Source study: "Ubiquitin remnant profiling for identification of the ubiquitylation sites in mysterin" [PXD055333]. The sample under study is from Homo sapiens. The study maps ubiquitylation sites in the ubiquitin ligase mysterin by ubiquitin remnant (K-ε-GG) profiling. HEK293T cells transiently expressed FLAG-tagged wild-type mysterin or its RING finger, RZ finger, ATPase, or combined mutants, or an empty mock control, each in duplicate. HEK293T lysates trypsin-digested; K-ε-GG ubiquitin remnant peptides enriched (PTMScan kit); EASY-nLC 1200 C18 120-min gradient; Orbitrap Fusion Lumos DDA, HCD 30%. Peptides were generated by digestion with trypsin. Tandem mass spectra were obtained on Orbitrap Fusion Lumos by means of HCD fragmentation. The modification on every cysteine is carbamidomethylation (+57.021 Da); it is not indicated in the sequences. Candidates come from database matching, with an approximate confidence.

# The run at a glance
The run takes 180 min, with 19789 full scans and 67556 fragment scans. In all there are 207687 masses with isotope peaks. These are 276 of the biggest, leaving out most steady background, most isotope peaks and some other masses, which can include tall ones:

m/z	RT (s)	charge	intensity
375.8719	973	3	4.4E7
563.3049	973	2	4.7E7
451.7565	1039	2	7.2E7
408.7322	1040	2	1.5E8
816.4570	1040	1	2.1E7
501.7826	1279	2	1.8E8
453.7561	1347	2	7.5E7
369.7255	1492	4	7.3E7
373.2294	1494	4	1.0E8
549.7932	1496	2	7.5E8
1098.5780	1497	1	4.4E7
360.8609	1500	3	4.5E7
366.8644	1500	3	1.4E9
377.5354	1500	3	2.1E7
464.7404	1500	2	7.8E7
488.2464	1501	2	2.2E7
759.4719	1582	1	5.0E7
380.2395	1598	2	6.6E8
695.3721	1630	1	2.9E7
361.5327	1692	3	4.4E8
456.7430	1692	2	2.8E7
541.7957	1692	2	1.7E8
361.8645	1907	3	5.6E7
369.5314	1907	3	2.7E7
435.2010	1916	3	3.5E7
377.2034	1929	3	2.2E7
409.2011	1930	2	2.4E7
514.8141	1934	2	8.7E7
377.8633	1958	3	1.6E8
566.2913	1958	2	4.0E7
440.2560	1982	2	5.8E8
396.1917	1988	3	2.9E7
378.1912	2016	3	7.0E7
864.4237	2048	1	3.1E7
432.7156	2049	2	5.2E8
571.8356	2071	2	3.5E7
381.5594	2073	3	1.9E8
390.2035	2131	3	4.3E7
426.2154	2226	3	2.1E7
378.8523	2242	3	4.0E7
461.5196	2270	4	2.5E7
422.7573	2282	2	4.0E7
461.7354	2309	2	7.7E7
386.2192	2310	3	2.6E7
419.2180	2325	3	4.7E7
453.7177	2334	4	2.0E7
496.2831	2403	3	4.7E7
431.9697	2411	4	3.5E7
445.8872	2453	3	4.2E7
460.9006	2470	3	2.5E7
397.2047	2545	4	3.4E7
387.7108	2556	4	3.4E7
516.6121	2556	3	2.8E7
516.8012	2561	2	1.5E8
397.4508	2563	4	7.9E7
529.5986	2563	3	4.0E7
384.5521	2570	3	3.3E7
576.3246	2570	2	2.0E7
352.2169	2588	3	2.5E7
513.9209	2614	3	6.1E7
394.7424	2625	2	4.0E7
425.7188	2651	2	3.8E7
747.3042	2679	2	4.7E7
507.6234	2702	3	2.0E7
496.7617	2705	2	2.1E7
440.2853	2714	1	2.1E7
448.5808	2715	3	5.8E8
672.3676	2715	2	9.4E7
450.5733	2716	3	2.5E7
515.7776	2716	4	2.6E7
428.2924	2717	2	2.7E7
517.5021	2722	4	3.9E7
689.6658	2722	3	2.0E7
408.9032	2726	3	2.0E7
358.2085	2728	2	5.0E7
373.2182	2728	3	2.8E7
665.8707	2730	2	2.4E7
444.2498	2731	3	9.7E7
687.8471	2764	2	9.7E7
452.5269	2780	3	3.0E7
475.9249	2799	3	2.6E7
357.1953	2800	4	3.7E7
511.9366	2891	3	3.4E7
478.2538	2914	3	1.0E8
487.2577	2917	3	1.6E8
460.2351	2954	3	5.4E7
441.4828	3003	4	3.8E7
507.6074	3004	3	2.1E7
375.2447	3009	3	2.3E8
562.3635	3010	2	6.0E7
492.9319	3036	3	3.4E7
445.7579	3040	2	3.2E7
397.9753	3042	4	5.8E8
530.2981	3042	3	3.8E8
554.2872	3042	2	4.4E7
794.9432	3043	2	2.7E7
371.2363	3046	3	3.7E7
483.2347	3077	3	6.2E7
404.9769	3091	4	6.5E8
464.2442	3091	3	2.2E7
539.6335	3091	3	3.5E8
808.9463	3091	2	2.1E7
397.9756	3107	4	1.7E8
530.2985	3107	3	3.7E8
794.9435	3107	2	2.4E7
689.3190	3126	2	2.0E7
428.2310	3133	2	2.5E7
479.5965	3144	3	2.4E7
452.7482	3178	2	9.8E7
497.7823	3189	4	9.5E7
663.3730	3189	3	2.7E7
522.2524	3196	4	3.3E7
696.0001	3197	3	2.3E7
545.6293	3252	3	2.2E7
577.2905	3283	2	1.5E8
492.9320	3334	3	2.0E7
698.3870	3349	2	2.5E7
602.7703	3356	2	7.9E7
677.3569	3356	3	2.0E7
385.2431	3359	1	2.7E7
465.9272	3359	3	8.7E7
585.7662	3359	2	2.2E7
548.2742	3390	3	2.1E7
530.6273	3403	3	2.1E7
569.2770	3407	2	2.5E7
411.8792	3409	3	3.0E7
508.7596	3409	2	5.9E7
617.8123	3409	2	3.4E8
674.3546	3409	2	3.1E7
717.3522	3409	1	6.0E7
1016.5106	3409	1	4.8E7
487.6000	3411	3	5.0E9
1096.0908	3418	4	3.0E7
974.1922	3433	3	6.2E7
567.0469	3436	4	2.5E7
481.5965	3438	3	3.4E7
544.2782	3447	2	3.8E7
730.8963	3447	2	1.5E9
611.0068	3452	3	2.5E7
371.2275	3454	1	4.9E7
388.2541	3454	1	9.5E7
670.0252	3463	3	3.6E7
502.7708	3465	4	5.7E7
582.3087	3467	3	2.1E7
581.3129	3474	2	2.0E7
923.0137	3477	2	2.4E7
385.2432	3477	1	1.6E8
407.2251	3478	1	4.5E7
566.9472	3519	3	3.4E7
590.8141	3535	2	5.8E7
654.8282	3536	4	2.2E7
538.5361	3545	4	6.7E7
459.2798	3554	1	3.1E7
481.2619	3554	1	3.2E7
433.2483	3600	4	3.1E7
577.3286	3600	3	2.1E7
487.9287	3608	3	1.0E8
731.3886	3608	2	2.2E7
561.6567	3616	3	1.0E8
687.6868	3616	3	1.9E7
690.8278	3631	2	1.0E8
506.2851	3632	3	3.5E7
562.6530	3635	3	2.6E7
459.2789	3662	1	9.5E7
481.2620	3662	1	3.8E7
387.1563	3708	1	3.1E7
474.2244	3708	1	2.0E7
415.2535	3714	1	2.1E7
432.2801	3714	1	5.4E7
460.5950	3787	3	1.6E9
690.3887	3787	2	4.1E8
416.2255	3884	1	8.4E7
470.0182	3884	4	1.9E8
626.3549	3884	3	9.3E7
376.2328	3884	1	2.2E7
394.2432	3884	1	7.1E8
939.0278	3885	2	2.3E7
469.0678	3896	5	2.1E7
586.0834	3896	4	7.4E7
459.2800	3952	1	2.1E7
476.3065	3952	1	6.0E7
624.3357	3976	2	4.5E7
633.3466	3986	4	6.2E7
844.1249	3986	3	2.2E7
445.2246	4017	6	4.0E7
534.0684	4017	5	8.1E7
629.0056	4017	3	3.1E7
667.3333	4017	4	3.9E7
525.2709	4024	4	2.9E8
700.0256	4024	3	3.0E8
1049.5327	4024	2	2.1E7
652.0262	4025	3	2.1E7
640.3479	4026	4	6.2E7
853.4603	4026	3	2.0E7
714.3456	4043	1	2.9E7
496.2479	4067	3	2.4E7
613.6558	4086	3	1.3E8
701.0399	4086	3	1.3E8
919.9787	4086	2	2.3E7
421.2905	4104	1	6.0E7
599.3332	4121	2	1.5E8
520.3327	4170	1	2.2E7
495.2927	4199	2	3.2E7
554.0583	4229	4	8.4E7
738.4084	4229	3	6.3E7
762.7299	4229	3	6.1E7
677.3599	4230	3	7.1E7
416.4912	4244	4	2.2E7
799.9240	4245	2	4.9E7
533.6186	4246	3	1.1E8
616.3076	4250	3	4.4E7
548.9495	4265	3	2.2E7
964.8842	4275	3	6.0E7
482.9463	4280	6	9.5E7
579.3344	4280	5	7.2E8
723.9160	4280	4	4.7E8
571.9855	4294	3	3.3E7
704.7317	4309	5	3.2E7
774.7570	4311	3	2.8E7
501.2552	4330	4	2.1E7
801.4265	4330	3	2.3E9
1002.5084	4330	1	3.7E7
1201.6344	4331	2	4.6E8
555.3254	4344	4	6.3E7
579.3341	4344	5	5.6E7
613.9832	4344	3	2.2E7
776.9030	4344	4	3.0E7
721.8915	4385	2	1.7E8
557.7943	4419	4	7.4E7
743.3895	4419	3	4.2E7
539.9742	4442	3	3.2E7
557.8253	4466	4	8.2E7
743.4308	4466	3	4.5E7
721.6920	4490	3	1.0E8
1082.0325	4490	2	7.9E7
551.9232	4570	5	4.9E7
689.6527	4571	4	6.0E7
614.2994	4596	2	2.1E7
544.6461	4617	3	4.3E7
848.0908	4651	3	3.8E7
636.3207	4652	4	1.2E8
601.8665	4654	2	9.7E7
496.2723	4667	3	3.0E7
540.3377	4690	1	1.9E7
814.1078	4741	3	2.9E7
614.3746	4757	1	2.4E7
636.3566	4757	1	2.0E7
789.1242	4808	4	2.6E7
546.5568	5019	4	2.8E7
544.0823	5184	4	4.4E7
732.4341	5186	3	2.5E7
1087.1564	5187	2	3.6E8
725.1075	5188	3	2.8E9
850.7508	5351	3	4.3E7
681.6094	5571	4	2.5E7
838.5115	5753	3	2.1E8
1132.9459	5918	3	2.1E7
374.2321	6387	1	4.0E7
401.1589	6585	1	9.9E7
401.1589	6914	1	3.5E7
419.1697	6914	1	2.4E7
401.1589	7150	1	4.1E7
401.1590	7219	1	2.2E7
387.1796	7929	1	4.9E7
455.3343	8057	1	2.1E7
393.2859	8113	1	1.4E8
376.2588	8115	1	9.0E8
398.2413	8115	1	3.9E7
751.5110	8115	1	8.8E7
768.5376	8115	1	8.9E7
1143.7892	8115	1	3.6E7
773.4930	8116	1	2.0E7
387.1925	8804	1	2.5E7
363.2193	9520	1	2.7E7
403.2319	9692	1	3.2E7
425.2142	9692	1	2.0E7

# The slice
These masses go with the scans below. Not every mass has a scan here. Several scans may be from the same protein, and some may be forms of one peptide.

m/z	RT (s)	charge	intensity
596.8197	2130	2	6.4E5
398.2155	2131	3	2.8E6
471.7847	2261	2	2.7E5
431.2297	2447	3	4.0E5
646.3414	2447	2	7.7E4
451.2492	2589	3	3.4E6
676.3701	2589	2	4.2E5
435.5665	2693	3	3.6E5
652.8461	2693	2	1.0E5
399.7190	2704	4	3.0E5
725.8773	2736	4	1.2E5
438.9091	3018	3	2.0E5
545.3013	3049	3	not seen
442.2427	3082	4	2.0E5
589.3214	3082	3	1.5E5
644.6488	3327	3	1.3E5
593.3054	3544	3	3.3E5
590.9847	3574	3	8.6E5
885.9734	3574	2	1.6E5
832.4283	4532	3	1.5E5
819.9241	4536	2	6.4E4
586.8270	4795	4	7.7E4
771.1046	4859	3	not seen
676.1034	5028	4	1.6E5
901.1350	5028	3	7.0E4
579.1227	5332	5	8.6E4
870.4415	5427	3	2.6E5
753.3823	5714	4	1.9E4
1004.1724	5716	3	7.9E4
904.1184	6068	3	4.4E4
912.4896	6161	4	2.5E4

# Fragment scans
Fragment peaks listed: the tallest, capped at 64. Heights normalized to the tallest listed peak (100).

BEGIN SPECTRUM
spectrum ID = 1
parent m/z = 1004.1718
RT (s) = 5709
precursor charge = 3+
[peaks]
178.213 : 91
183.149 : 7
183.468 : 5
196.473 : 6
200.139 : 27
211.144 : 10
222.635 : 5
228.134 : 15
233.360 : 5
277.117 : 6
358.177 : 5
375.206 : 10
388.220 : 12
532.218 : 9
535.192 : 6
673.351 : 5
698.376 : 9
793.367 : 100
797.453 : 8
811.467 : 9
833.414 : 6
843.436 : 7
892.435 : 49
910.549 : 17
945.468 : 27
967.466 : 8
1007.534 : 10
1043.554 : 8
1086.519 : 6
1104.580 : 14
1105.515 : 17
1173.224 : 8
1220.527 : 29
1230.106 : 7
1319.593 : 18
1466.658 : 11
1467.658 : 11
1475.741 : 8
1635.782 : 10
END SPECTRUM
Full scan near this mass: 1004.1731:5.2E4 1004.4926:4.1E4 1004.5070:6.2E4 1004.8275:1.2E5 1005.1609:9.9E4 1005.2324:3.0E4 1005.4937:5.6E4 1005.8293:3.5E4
Best match: IPVSGPFLVK[+114.0429]TGYAFVDCPDESWALK, 0.90
Annotated peaks: 183.149 (a2) | 211.144 (b2) | 698.376 (b7) | 811.467 (b8) | 910.549 (b9) | 945.468 (y8) | 1105.515 (y9) | 1220.527 (y10) | 1319.593 (y11) | 1466.658 (y12) | 1467.658 (y12 13C)

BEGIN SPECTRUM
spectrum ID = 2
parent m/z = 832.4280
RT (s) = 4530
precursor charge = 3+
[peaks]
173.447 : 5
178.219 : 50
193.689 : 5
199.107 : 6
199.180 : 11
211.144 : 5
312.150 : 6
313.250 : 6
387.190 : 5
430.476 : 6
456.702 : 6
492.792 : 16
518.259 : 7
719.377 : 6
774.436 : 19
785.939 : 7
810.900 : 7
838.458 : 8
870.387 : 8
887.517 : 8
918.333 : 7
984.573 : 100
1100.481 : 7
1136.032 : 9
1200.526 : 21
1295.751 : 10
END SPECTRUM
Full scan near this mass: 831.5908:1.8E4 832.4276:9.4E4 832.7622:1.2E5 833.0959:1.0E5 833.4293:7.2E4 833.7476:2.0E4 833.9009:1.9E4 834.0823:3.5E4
Best match: YSMK[+114.0429]TSSAETPTIPLGSAVEAIK, 0.60
Annotated peaks: 199.107 (internal-TP) | 211.144 (internal-IP) | 387.190 (internal-SAVE) | 492.792 (y10^2) | 518.259 (internal-K[+114.0429]TSS) | 774.436 (y8) | 887.517 (y9) | 984.573 (y10) | 1200.526 (b10) | 1295.751 (y13)

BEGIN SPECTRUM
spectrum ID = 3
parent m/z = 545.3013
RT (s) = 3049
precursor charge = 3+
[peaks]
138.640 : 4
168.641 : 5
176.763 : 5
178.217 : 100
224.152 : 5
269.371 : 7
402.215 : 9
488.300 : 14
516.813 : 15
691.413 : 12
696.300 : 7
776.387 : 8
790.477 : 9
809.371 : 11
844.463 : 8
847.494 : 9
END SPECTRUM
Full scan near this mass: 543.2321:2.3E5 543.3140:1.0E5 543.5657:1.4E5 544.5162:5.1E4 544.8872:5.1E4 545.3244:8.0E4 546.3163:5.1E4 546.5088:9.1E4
Best match: no peptide assigned

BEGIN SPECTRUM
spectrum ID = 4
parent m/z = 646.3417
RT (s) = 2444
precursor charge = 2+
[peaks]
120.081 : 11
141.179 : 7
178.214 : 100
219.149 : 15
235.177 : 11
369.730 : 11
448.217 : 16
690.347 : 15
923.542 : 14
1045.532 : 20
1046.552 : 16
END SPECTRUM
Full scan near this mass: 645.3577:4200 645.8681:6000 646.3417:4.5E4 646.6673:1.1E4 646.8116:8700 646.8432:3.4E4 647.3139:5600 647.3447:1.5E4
Best match: FVNQLK[+114.0429]GESR, 0.90
Annotated peaks: 120.081 (immonium F) | 219.149 (a2) | 448.217 (y4) | 690.347 (y5) | 1045.532 (y8)

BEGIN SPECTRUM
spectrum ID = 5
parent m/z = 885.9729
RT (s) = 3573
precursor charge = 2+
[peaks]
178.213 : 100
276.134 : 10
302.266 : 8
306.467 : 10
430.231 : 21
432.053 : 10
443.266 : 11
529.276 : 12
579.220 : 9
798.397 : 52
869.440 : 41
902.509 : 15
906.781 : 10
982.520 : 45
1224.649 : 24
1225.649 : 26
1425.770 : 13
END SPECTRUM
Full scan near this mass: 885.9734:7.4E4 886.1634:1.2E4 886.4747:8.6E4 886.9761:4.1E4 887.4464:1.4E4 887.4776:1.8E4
Best match: FAGASIK[+114.0429]IAPAEAPDAK, 0.90
Annotated peaks: 276.134 (b3) | 430.231 (y4) | 529.276 (b6-18) | 798.397 (y8) | 869.440 (y9) | 902.509 (b8) | 982.520 (y10) | 1224.649 (y11) | 1225.649 (y11 13C)

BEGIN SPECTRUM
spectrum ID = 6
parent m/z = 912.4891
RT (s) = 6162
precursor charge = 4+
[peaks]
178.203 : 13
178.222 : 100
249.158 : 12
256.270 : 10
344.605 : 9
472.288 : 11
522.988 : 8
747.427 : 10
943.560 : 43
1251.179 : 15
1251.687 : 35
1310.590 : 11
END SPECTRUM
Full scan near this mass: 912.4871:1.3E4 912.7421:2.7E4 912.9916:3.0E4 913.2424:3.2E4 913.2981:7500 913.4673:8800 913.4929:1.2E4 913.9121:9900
Best match: LYIGNLSENAAPSDLESIFKDAK[+114.0429]IPVSGPFLVK, 0.30; alternatively LYIGNLSENAAPSDLESIFK[+114.0429]DAKIPVSGPFLVK, 0.30
The doubt is over which residue is modified.
Annotated peaks under the best match: 249.158 (a2) | 472.288 (y9^2) | 747.427 (y7) | 943.560 (y9) | 1251.179 (y22^2) | 1251.687 (y22^2 13C)

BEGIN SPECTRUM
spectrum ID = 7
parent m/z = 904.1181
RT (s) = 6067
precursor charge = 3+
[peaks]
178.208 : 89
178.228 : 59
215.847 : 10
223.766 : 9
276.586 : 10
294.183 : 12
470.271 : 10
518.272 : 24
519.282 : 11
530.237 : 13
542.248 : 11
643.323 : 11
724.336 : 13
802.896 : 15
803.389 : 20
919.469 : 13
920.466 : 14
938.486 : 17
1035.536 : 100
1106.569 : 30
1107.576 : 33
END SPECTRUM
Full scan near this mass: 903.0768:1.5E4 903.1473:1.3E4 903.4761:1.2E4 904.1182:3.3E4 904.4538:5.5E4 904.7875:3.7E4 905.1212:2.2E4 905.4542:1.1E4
Best match: [+42.0106]-MNK[+114.0429]LYIGNLSENAAPSDLESIFK, 0.90
Annotated peaks: 294.183 (y2) | 470.271 (internal-NK[+114.0429]L) | 518.272 (y9^2) | 530.237 (b3) | 542.248 (internal-PSDLE) | 643.323 (b4) | 802.896 (b13^2) | 919.469 (b6) | 920.466 (y8-18) | 938.486 (y8) | 1035.536 (y9) | 1106.569 (y10) | 1107.576 (y10 13C)

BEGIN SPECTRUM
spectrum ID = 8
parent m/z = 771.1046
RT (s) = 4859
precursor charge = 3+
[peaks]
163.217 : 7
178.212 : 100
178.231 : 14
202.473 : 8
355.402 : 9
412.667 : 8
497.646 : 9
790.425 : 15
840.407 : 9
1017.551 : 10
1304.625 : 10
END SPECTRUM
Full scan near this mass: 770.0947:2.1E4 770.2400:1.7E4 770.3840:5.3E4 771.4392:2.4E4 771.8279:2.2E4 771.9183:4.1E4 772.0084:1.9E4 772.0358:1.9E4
Best match: AKLQPIALSCVLNIGACK[+114.0429]LK, 0.55
Annotated peaks: 790.425 (y6) | 1017.551 (y8)

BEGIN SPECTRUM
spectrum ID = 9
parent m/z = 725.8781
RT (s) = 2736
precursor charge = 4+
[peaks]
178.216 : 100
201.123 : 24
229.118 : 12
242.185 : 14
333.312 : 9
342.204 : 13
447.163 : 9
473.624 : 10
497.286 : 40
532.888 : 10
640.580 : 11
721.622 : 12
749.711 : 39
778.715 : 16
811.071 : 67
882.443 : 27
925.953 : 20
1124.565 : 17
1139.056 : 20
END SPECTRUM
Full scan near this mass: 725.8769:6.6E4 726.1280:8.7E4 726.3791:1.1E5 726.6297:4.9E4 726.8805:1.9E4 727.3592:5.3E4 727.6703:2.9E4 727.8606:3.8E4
Best match: DILK[+114.0429]PSPGKSPGTRPEDEAEGKPPQR, 0.40; alternatively DILKPSPGK[+114.0429]SPGTRPEDEAEGKPPQR, 0.20
The doubt is over which residue is modified.
Annotated peaks under the best match: 201.123 (a2) | 229.118 (b2) | 342.204 (b3) | 497.286 (y4) | 640.580 (y23^4) | 721.622 (p-17^4) | 882.443 (y16^2) | 925.953 (y17^2)

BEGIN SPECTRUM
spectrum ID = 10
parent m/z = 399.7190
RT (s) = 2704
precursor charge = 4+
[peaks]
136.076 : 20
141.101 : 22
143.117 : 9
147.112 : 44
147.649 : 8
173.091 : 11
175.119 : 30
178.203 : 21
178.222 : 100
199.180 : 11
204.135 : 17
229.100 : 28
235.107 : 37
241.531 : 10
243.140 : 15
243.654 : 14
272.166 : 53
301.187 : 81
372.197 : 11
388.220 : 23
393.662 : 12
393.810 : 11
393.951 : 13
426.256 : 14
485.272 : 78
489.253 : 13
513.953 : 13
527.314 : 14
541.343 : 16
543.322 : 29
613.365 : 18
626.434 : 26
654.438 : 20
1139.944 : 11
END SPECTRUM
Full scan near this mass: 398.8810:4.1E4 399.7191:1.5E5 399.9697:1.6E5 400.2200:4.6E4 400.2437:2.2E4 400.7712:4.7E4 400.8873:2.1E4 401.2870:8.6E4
Best match: DFHK[+114.0429]DILKPSPGK, 0.85; alternatively DFHKDILK[+114.0429]PSPGK, 0.15
The doubt is over which residue is modified.
Annotated peaks under the best match: 147.112 (y1) | 204.135 (y2) | 235.107 (a2) | 243.140 (y5^2) | 301.187 (y3) | 388.220 (y4) | 485.272 (y5) | 613.365 (y6)

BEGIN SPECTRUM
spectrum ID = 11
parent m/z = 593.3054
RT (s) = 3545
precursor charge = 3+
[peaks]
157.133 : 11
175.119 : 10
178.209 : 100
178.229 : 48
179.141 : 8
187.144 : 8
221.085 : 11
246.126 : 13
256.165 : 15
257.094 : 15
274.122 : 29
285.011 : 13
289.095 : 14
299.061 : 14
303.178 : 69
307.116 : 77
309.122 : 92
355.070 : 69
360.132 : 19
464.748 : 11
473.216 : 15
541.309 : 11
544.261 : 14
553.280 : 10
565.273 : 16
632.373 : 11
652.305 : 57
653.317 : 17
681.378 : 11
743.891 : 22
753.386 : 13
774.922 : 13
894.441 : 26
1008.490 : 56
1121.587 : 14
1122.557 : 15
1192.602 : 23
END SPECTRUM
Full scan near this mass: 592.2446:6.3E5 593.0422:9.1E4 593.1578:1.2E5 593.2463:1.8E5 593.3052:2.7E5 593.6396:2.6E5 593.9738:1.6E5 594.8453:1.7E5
Best match: LCQALAINK[+114.0429]SFDQR, 0.99
Annotated peaks: 175.119 (y1) | 246.126 (a2) | 256.165 (internal-ALA) | 274.122 (b2) | 303.178 (y2) | 360.132 (internal-CQA) | 473.216 (b4) | 541.309 (internal-AINK[+114.0429]) | 565.273 (y4) | 652.305 (y5) | 743.891 (y12-18^2) | 753.386 (b7-17) | 894.441 (y6) | 1008.490 (y7) | 1192.602 (y9)

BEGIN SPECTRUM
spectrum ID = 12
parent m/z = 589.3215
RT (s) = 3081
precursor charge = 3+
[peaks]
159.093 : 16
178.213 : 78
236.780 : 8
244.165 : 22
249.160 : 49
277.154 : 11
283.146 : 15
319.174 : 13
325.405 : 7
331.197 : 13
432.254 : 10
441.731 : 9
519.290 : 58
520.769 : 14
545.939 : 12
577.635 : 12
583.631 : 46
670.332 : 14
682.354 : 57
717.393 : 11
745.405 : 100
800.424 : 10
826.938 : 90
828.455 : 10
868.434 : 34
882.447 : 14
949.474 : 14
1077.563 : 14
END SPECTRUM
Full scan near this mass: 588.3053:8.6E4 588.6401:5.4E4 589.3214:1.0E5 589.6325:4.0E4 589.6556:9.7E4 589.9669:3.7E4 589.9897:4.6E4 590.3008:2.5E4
Best match: IYGK[+114.0429]IKEENFVSPK, 0.85
Annotated peaks: 244.165 (y2) | 249.160 (a2) | 277.154 (b2) | 331.197 (y3) | 745.405 (y12^2) | 826.938 (y13^2) | 949.474 (y8) | 1077.563 (y9)

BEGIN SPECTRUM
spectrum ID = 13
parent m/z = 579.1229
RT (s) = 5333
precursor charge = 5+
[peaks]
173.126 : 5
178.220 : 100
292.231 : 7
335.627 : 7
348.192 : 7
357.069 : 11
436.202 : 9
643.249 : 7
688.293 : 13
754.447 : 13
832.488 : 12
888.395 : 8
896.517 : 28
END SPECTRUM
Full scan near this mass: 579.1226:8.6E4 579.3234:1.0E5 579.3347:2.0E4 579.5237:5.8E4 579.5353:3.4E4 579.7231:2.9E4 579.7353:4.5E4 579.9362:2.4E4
Best match: SK[+114.0429]DDQVTVIGAGVTLHEALAAAELLKK, 0.60
Annotated peaks: 688.293 (b5) | 754.447 (y14^2) | 832.488 (y16^2) | 888.395 (b7) | 896.517 (y18^2)

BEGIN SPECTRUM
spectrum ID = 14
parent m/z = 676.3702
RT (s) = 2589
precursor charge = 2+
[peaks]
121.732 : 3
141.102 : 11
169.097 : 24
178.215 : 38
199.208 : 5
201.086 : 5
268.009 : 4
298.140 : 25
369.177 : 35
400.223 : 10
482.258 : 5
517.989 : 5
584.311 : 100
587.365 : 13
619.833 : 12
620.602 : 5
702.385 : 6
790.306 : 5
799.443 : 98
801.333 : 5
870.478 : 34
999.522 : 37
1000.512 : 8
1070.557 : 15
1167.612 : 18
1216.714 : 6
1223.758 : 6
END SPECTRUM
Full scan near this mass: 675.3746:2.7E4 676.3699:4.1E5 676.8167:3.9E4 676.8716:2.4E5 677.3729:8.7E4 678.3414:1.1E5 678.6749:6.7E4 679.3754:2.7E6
Best match: IAPAEAPDAK[+114.0429]VR, 0.99
Annotated peaks: 141.102 (internal-AP-28) | 169.097 (internal-AP) | 201.086 (internal-AE) | 298.140 (internal-PAE) | 369.177 (internal-APAE) | 400.223 (y6^2) | 482.258 (b5) | 584.311 (y10^2) | 587.365 (y4) | 619.833 (y11^2) | 702.385 (y5) | 799.443 (y6) | 870.478 (y7) | 999.522 (y8) | 1070.557 (y9) | 1167.612 (y10)

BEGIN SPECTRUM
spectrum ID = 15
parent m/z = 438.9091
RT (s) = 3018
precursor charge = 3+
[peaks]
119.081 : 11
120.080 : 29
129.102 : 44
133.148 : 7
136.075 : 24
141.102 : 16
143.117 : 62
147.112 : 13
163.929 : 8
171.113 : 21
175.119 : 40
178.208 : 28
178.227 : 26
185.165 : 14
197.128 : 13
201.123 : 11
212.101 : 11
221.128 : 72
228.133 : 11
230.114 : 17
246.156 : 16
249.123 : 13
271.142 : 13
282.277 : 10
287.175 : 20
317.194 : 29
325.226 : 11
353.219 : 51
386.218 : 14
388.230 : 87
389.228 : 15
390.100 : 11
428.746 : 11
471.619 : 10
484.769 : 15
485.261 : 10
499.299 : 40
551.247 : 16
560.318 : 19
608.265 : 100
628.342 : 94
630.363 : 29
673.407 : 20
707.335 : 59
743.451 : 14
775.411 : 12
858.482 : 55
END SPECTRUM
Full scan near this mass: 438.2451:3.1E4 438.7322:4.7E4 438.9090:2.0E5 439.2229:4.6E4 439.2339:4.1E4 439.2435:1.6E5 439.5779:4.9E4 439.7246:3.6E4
Best match: GGLTQDLK[+114.0429]AAAR, 0.99
Annotated peaks: 175.119 (y1) | 228.133 (b3) | 246.156 (y2) | 317.194 (y3) | 388.230 (y4) | 484.769 (y8-18^2) | 485.261 (y8-17^2) | 630.363 (y5) | 743.451 (y6) | 858.482 (y7)

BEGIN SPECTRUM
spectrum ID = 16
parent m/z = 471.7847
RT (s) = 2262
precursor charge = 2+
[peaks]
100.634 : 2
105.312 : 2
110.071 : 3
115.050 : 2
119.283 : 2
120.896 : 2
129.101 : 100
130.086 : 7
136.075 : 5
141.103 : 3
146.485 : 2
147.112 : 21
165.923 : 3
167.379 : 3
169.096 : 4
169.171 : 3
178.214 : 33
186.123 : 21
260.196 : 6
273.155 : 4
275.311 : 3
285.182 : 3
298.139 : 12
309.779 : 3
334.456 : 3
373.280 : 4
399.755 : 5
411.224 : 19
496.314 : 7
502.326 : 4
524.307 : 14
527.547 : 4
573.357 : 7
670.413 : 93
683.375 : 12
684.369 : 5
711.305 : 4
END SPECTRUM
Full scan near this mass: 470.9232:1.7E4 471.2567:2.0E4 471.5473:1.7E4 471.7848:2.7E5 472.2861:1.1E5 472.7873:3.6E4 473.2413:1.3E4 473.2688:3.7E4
Best match: SGKPAELLK, 0.99
Annotated peaks: 129.101 (y1-18) | 130.086 (y1-17) | 147.112 (y1) | 260.196 (y2) | 273.155 (b3) | 298.139 (internal-PAE) | 373.280 (y3) | 399.755 (y7^2) | 411.224 (internal-PAEL) | 502.326 (y4) | 524.307 (internal-PAELL) | 573.357 (y5) | 670.413 (y6) | 683.375 (b7)

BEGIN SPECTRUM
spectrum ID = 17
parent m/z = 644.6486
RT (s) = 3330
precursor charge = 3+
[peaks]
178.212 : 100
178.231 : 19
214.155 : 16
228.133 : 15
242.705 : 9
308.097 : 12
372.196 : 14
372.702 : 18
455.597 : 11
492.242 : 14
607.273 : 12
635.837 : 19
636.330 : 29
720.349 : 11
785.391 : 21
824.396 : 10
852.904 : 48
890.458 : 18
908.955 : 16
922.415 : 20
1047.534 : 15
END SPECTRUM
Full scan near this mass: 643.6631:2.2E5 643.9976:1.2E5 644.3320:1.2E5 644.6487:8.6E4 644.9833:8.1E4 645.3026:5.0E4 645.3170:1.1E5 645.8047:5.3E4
Best match: INPENSK[+114.0429]LSDLDSETR, 0.90
Annotated peaks: 228.133 (b2) | 492.242 (y4) | 607.273 (y5) | 720.349 (y6) | 852.904 (y14^2) | 922.415 (y8)

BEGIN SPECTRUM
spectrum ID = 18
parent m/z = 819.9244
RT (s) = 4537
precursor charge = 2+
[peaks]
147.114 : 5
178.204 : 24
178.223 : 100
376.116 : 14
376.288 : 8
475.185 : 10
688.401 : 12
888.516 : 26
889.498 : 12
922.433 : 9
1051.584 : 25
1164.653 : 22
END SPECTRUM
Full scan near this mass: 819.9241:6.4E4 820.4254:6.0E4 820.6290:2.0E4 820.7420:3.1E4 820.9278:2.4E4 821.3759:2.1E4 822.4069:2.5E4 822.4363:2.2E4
Best match: MDEVLYSIAEK[+114.0429]VK, 0.98
Annotated peaks: 147.114 (y1) | 376.116 (b3) | 475.185 (b4) | 688.401 (y5) | 888.516 (y7) | 1051.584 (y8) | 1164.653 (y9)

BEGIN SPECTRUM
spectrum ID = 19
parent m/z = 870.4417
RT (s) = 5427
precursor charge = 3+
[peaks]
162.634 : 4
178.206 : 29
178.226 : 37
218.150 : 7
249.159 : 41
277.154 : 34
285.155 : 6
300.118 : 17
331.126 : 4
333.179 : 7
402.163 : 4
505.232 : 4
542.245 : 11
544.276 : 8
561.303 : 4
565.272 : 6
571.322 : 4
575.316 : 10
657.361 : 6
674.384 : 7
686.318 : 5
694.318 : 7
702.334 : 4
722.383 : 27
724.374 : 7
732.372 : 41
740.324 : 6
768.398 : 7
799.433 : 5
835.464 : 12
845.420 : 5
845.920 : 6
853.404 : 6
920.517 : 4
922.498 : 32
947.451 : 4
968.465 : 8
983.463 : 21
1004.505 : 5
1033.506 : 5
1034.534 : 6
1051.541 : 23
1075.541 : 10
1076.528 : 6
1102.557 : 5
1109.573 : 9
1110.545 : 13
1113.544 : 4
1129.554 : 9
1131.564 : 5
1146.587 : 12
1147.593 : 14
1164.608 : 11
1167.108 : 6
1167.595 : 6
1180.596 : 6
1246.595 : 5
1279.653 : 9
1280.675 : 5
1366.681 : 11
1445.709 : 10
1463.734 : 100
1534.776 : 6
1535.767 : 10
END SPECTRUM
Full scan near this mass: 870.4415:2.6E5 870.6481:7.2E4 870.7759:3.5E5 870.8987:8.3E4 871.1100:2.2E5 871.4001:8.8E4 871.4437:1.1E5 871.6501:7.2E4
Best match: LYIGNLSENAAPSDLESIFK[+114.0429]DAK, 0.99
Annotated peaks: 218.150 (y2) | 249.159 (a2) | 277.154 (b2) | 285.155 (internal-IGN) | 300.118 (internal-PSD) | 331.126 (internal-SEN) | 333.179 (y3) | 402.163 (internal-SENA) | 542.245 (internal-PSDLE) | 544.276 (b5-17) | 561.303 (b5) | 575.316 (y4) | 657.361 (b6-17) | 674.384 (b6) | 722.383 (y5) | 732.372 (y12^2) | 835.464 (y6) | 922.498 (y7) | 968.465 (y17^2) | 1004.505 (b9) | 1051.541 (y8) | 1075.541 (b10) | 1110.545 (y20^2) | 1129.554 (b11-17) | 1146.587 (b11) | 1147.593 (y9-17) | 1279.653 (y10) | 1366.681 (y11) | 1463.734 (y12) | 1534.776 (y13) | 1535.767 (y13 13C)

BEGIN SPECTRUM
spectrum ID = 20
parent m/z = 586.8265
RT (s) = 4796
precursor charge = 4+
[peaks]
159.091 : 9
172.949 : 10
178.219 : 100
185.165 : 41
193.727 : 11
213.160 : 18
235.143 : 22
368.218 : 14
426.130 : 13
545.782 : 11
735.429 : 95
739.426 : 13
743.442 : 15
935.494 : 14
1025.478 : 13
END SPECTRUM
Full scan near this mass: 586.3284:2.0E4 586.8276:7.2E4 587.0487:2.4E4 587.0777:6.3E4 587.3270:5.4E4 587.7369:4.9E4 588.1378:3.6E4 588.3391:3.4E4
Best match: VLYVYDM[+15.9949]LAGK[+114.0429]LIPVHQVR, 0.60
Annotated peaks: 185.165 (a2) | 213.160 (b2) | 368.218 (y6^2) | 426.130 (internal-YDM[+15.9949]) | 735.429 (y6) | 935.494 (y15^2)

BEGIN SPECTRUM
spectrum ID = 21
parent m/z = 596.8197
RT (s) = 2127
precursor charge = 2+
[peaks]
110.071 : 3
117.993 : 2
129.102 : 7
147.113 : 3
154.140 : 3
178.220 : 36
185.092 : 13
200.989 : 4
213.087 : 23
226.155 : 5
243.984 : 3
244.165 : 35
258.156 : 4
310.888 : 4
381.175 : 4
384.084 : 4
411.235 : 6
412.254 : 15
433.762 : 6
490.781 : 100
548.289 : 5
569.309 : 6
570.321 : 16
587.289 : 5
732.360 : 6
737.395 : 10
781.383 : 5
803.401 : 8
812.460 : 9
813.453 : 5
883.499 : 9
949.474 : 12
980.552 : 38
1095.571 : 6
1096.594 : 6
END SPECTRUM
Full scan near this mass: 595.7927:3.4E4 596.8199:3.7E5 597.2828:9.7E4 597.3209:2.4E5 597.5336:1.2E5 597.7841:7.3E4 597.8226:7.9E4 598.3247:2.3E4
Best match: PDPAK[+114.0429]SAPAPK, 0.99
Annotated peaks: 129.102 (y1-18) | 147.113 (y1) | 185.092 (a2) | 213.087 (b2) | 226.155 (y2-18) | 244.165 (y2) | 381.175 (b4) | 411.235 (internal-PAK[+114.0429]) | 412.254 (y4) | 490.781 (y9^2) | 548.289 (y10^2) | 570.321 (y6) | 781.383 (b7) | 812.460 (y7) | 883.499 (y8) | 949.474 (b9) | 980.552 (y9) | 1095.571 (y10)

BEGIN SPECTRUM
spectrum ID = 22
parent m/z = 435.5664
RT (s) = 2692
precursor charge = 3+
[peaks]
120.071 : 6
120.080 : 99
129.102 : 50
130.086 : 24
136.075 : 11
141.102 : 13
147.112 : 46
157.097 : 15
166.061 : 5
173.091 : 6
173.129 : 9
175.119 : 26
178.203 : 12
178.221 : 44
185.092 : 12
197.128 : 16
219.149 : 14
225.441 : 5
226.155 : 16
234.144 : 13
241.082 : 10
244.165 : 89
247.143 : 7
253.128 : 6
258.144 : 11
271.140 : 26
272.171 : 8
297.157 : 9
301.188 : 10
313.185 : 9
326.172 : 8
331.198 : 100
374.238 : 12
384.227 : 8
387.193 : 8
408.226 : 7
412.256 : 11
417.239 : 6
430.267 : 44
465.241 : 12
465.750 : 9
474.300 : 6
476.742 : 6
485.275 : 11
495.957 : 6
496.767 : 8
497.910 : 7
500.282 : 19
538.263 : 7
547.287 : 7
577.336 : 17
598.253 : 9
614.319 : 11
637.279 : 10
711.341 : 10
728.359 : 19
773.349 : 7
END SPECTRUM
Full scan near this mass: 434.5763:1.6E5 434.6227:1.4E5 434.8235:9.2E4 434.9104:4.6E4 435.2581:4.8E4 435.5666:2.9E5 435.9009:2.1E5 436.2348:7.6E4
Best match: IK[+114.0429]EENFVSPK, 0.99
Annotated peaks: 120.080 (immonium F) | 129.102 (y1-18) | 130.086 (y1-17) | 147.112 (y1) | 157.097 (y3-18^2) | 185.092 (internal-SP) | 219.149 (internal-FV-28) | 226.155 (y2-18) | 244.165 (y2) | 247.143 (internal-FV) | 313.185 (y3-18) | 331.198 (y3) | 412.256 (y4-18) | 430.267 (y4) | 485.275 (b3) | 577.336 (y5) | 614.319 (b4) | 711.341 (b5-17) | 728.359 (b5)

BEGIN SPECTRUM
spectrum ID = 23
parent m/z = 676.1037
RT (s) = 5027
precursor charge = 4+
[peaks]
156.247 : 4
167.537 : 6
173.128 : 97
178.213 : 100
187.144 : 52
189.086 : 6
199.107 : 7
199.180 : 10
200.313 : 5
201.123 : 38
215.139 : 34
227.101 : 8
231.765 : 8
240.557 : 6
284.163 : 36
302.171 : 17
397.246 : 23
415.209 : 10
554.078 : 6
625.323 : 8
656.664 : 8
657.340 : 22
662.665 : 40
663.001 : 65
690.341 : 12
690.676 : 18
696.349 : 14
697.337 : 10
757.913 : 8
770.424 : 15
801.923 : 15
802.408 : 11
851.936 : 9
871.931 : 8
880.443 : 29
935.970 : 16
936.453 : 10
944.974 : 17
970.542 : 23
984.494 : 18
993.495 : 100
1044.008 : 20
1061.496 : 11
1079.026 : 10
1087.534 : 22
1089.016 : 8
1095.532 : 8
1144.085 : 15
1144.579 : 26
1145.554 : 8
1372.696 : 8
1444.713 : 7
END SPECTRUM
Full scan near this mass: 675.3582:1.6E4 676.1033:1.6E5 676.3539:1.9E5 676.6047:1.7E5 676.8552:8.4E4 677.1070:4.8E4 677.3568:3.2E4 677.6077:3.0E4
Best match: SITILSTPEGTSAACK[+114.0429]SILEIMHK, 0.99
Annotated peaks: 173.128 (a2) | 187.144 (internal-IT-28) | 189.086 (internal-ST) | 199.107 (internal-TP) | 201.123 (b2) | 215.139 (internal-IT) | 227.101 (internal-PE) | 284.163 (b3-18) | 302.171 (b3) | 397.246 (b4-18) | 415.209 (y3) | 657.340 (y5) | 662.665 (y17^3) | 663.001 (y17^3 13C) | 696.349 (y18^3) | 770.424 (y6) | 851.936 (y14^2) | 871.931 (y15-17^2) | 880.443 (y15^2) | 935.970 (y16-18^2) | 936.453 (y16-17^2) | 944.974 (y16^2) | 970.542 (y8) | 984.494 (y17-18^2) | 993.495 (y17^2) | 1044.008 (y18^2) | 1079.026 (b20-17^2) | 1144.085 (b21^2) | 1144.579 (b21^2 13C) | 1372.696 (y10)

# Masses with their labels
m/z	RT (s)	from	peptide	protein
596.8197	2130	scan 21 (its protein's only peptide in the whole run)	PDPAK[+114.0429]SAPAPK	H2BC9 (or a close relative) (rests on one peptide)
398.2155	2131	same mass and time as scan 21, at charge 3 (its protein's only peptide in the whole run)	PDPAK[+114.0429]SAPAPK	H2BC9 (or a close relative) (rests on one peptide)
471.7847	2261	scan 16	SGKPAELLK	TKT
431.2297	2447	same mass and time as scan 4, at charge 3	FVNQLK[+114.0429]GESR	IMMT
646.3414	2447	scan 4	FVNQLK[+114.0429]GESR	IMMT
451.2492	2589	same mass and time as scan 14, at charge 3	IAPAEAPDAK[+114.0429]VR	IGF2BP3
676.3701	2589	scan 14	IAPAEAPDAK[+114.0429]VR	IGF2BP3
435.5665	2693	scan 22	IK[+114.0429]EENFVSPK	IGF2BP3
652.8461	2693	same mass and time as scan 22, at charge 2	IK[+114.0429]EENFVSPK	IGF2BP3
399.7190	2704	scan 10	DFHK[+114.0429]DILKPSPGK (site uncertain)	SLC6A6
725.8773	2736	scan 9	DILK[+114.0429]PSPGKSPGTRPEDEAEGKPPQR (only a guess)	SLC6A6, if the peptide is right
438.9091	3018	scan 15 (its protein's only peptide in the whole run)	GGLTQDLK[+114.0429]AAAR	COA7 (rests on one peptide)
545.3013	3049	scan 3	not assigned	-
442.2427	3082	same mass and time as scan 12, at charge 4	IYGK[+114.0429]IKEENFVSPK	IGF2BP3
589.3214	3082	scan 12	IYGK[+114.0429]IKEENFVSPK	IGF2BP3
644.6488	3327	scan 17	INPENSK[+114.0429]LSDLDSETR	NUDC
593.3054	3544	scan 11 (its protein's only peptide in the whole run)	LCQALAINK[+114.0429]SFDQR	MPG (rests on one peptide)
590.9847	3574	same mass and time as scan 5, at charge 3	FAGASIK[+114.0429]IAPAEAPDAK	IGF2BP3
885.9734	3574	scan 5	FAGASIK[+114.0429]IAPAEAPDAK	IGF2BP3
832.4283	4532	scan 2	YSMK[+114.0429]TSSAETPTIPLGSAVEAIK (uncertain)	IMMT, if the peptide is right
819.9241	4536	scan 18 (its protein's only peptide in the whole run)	MDEVLYSIAEK[+114.0429]VK	TXNL4A (rests on one peptide)
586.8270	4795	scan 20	VLYVYDM[+15.9949]LAGK[+114.0429]LIPVHQVR (uncertain)	UTP18, if the peptide is right
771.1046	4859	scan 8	AKLQPIALSCVLNIGACK[+114.0429]LK (uncertain)	PPID, if the peptide is right
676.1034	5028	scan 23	SITILSTPEGTSAACK[+114.0429]SILEIMHK	IGF2BP3
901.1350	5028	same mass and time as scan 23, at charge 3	SITILSTPEGTSAACK[+114.0429]SILEIMHK	IGF2BP3
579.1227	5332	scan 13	SK[+114.0429]DDQVTVIGAGVTLHEALAAAELLKK (uncertain)	TKT, if the peptide is right
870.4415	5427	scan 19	LYIGNLSENAAPSDLESIFK[+114.0429]DAK	IGF2BP3
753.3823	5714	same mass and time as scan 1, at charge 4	IPVSGPFLVK[+114.0429]TGYAFVDCPDESWALK	IGF2BP3
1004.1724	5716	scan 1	IPVSGPFLVK[+114.0429]TGYAFVDCPDESWALK	IGF2BP3
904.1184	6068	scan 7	[+42.0106]-MNK[+114.0429]LYIGNLSENAAPSDLESIFK	IGF2BP3
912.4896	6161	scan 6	LYIGNLSENAAPSDLESIFKDAK[+114.0429]IPVSGPFLVK (only a guess)	IGF2BP3, if the peptide is right

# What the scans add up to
- Scans 1, 5, 7, 12, 14, 19, 22 and 23: 8 peptides of Insulin-like growth factor 2 mRNA-binding protein 3 (IGF2BP3, O00425). These scans cover residues 1-52, 243-266, 434-452 and 470-483 of its 579 residues. Scan 6 may belong here too.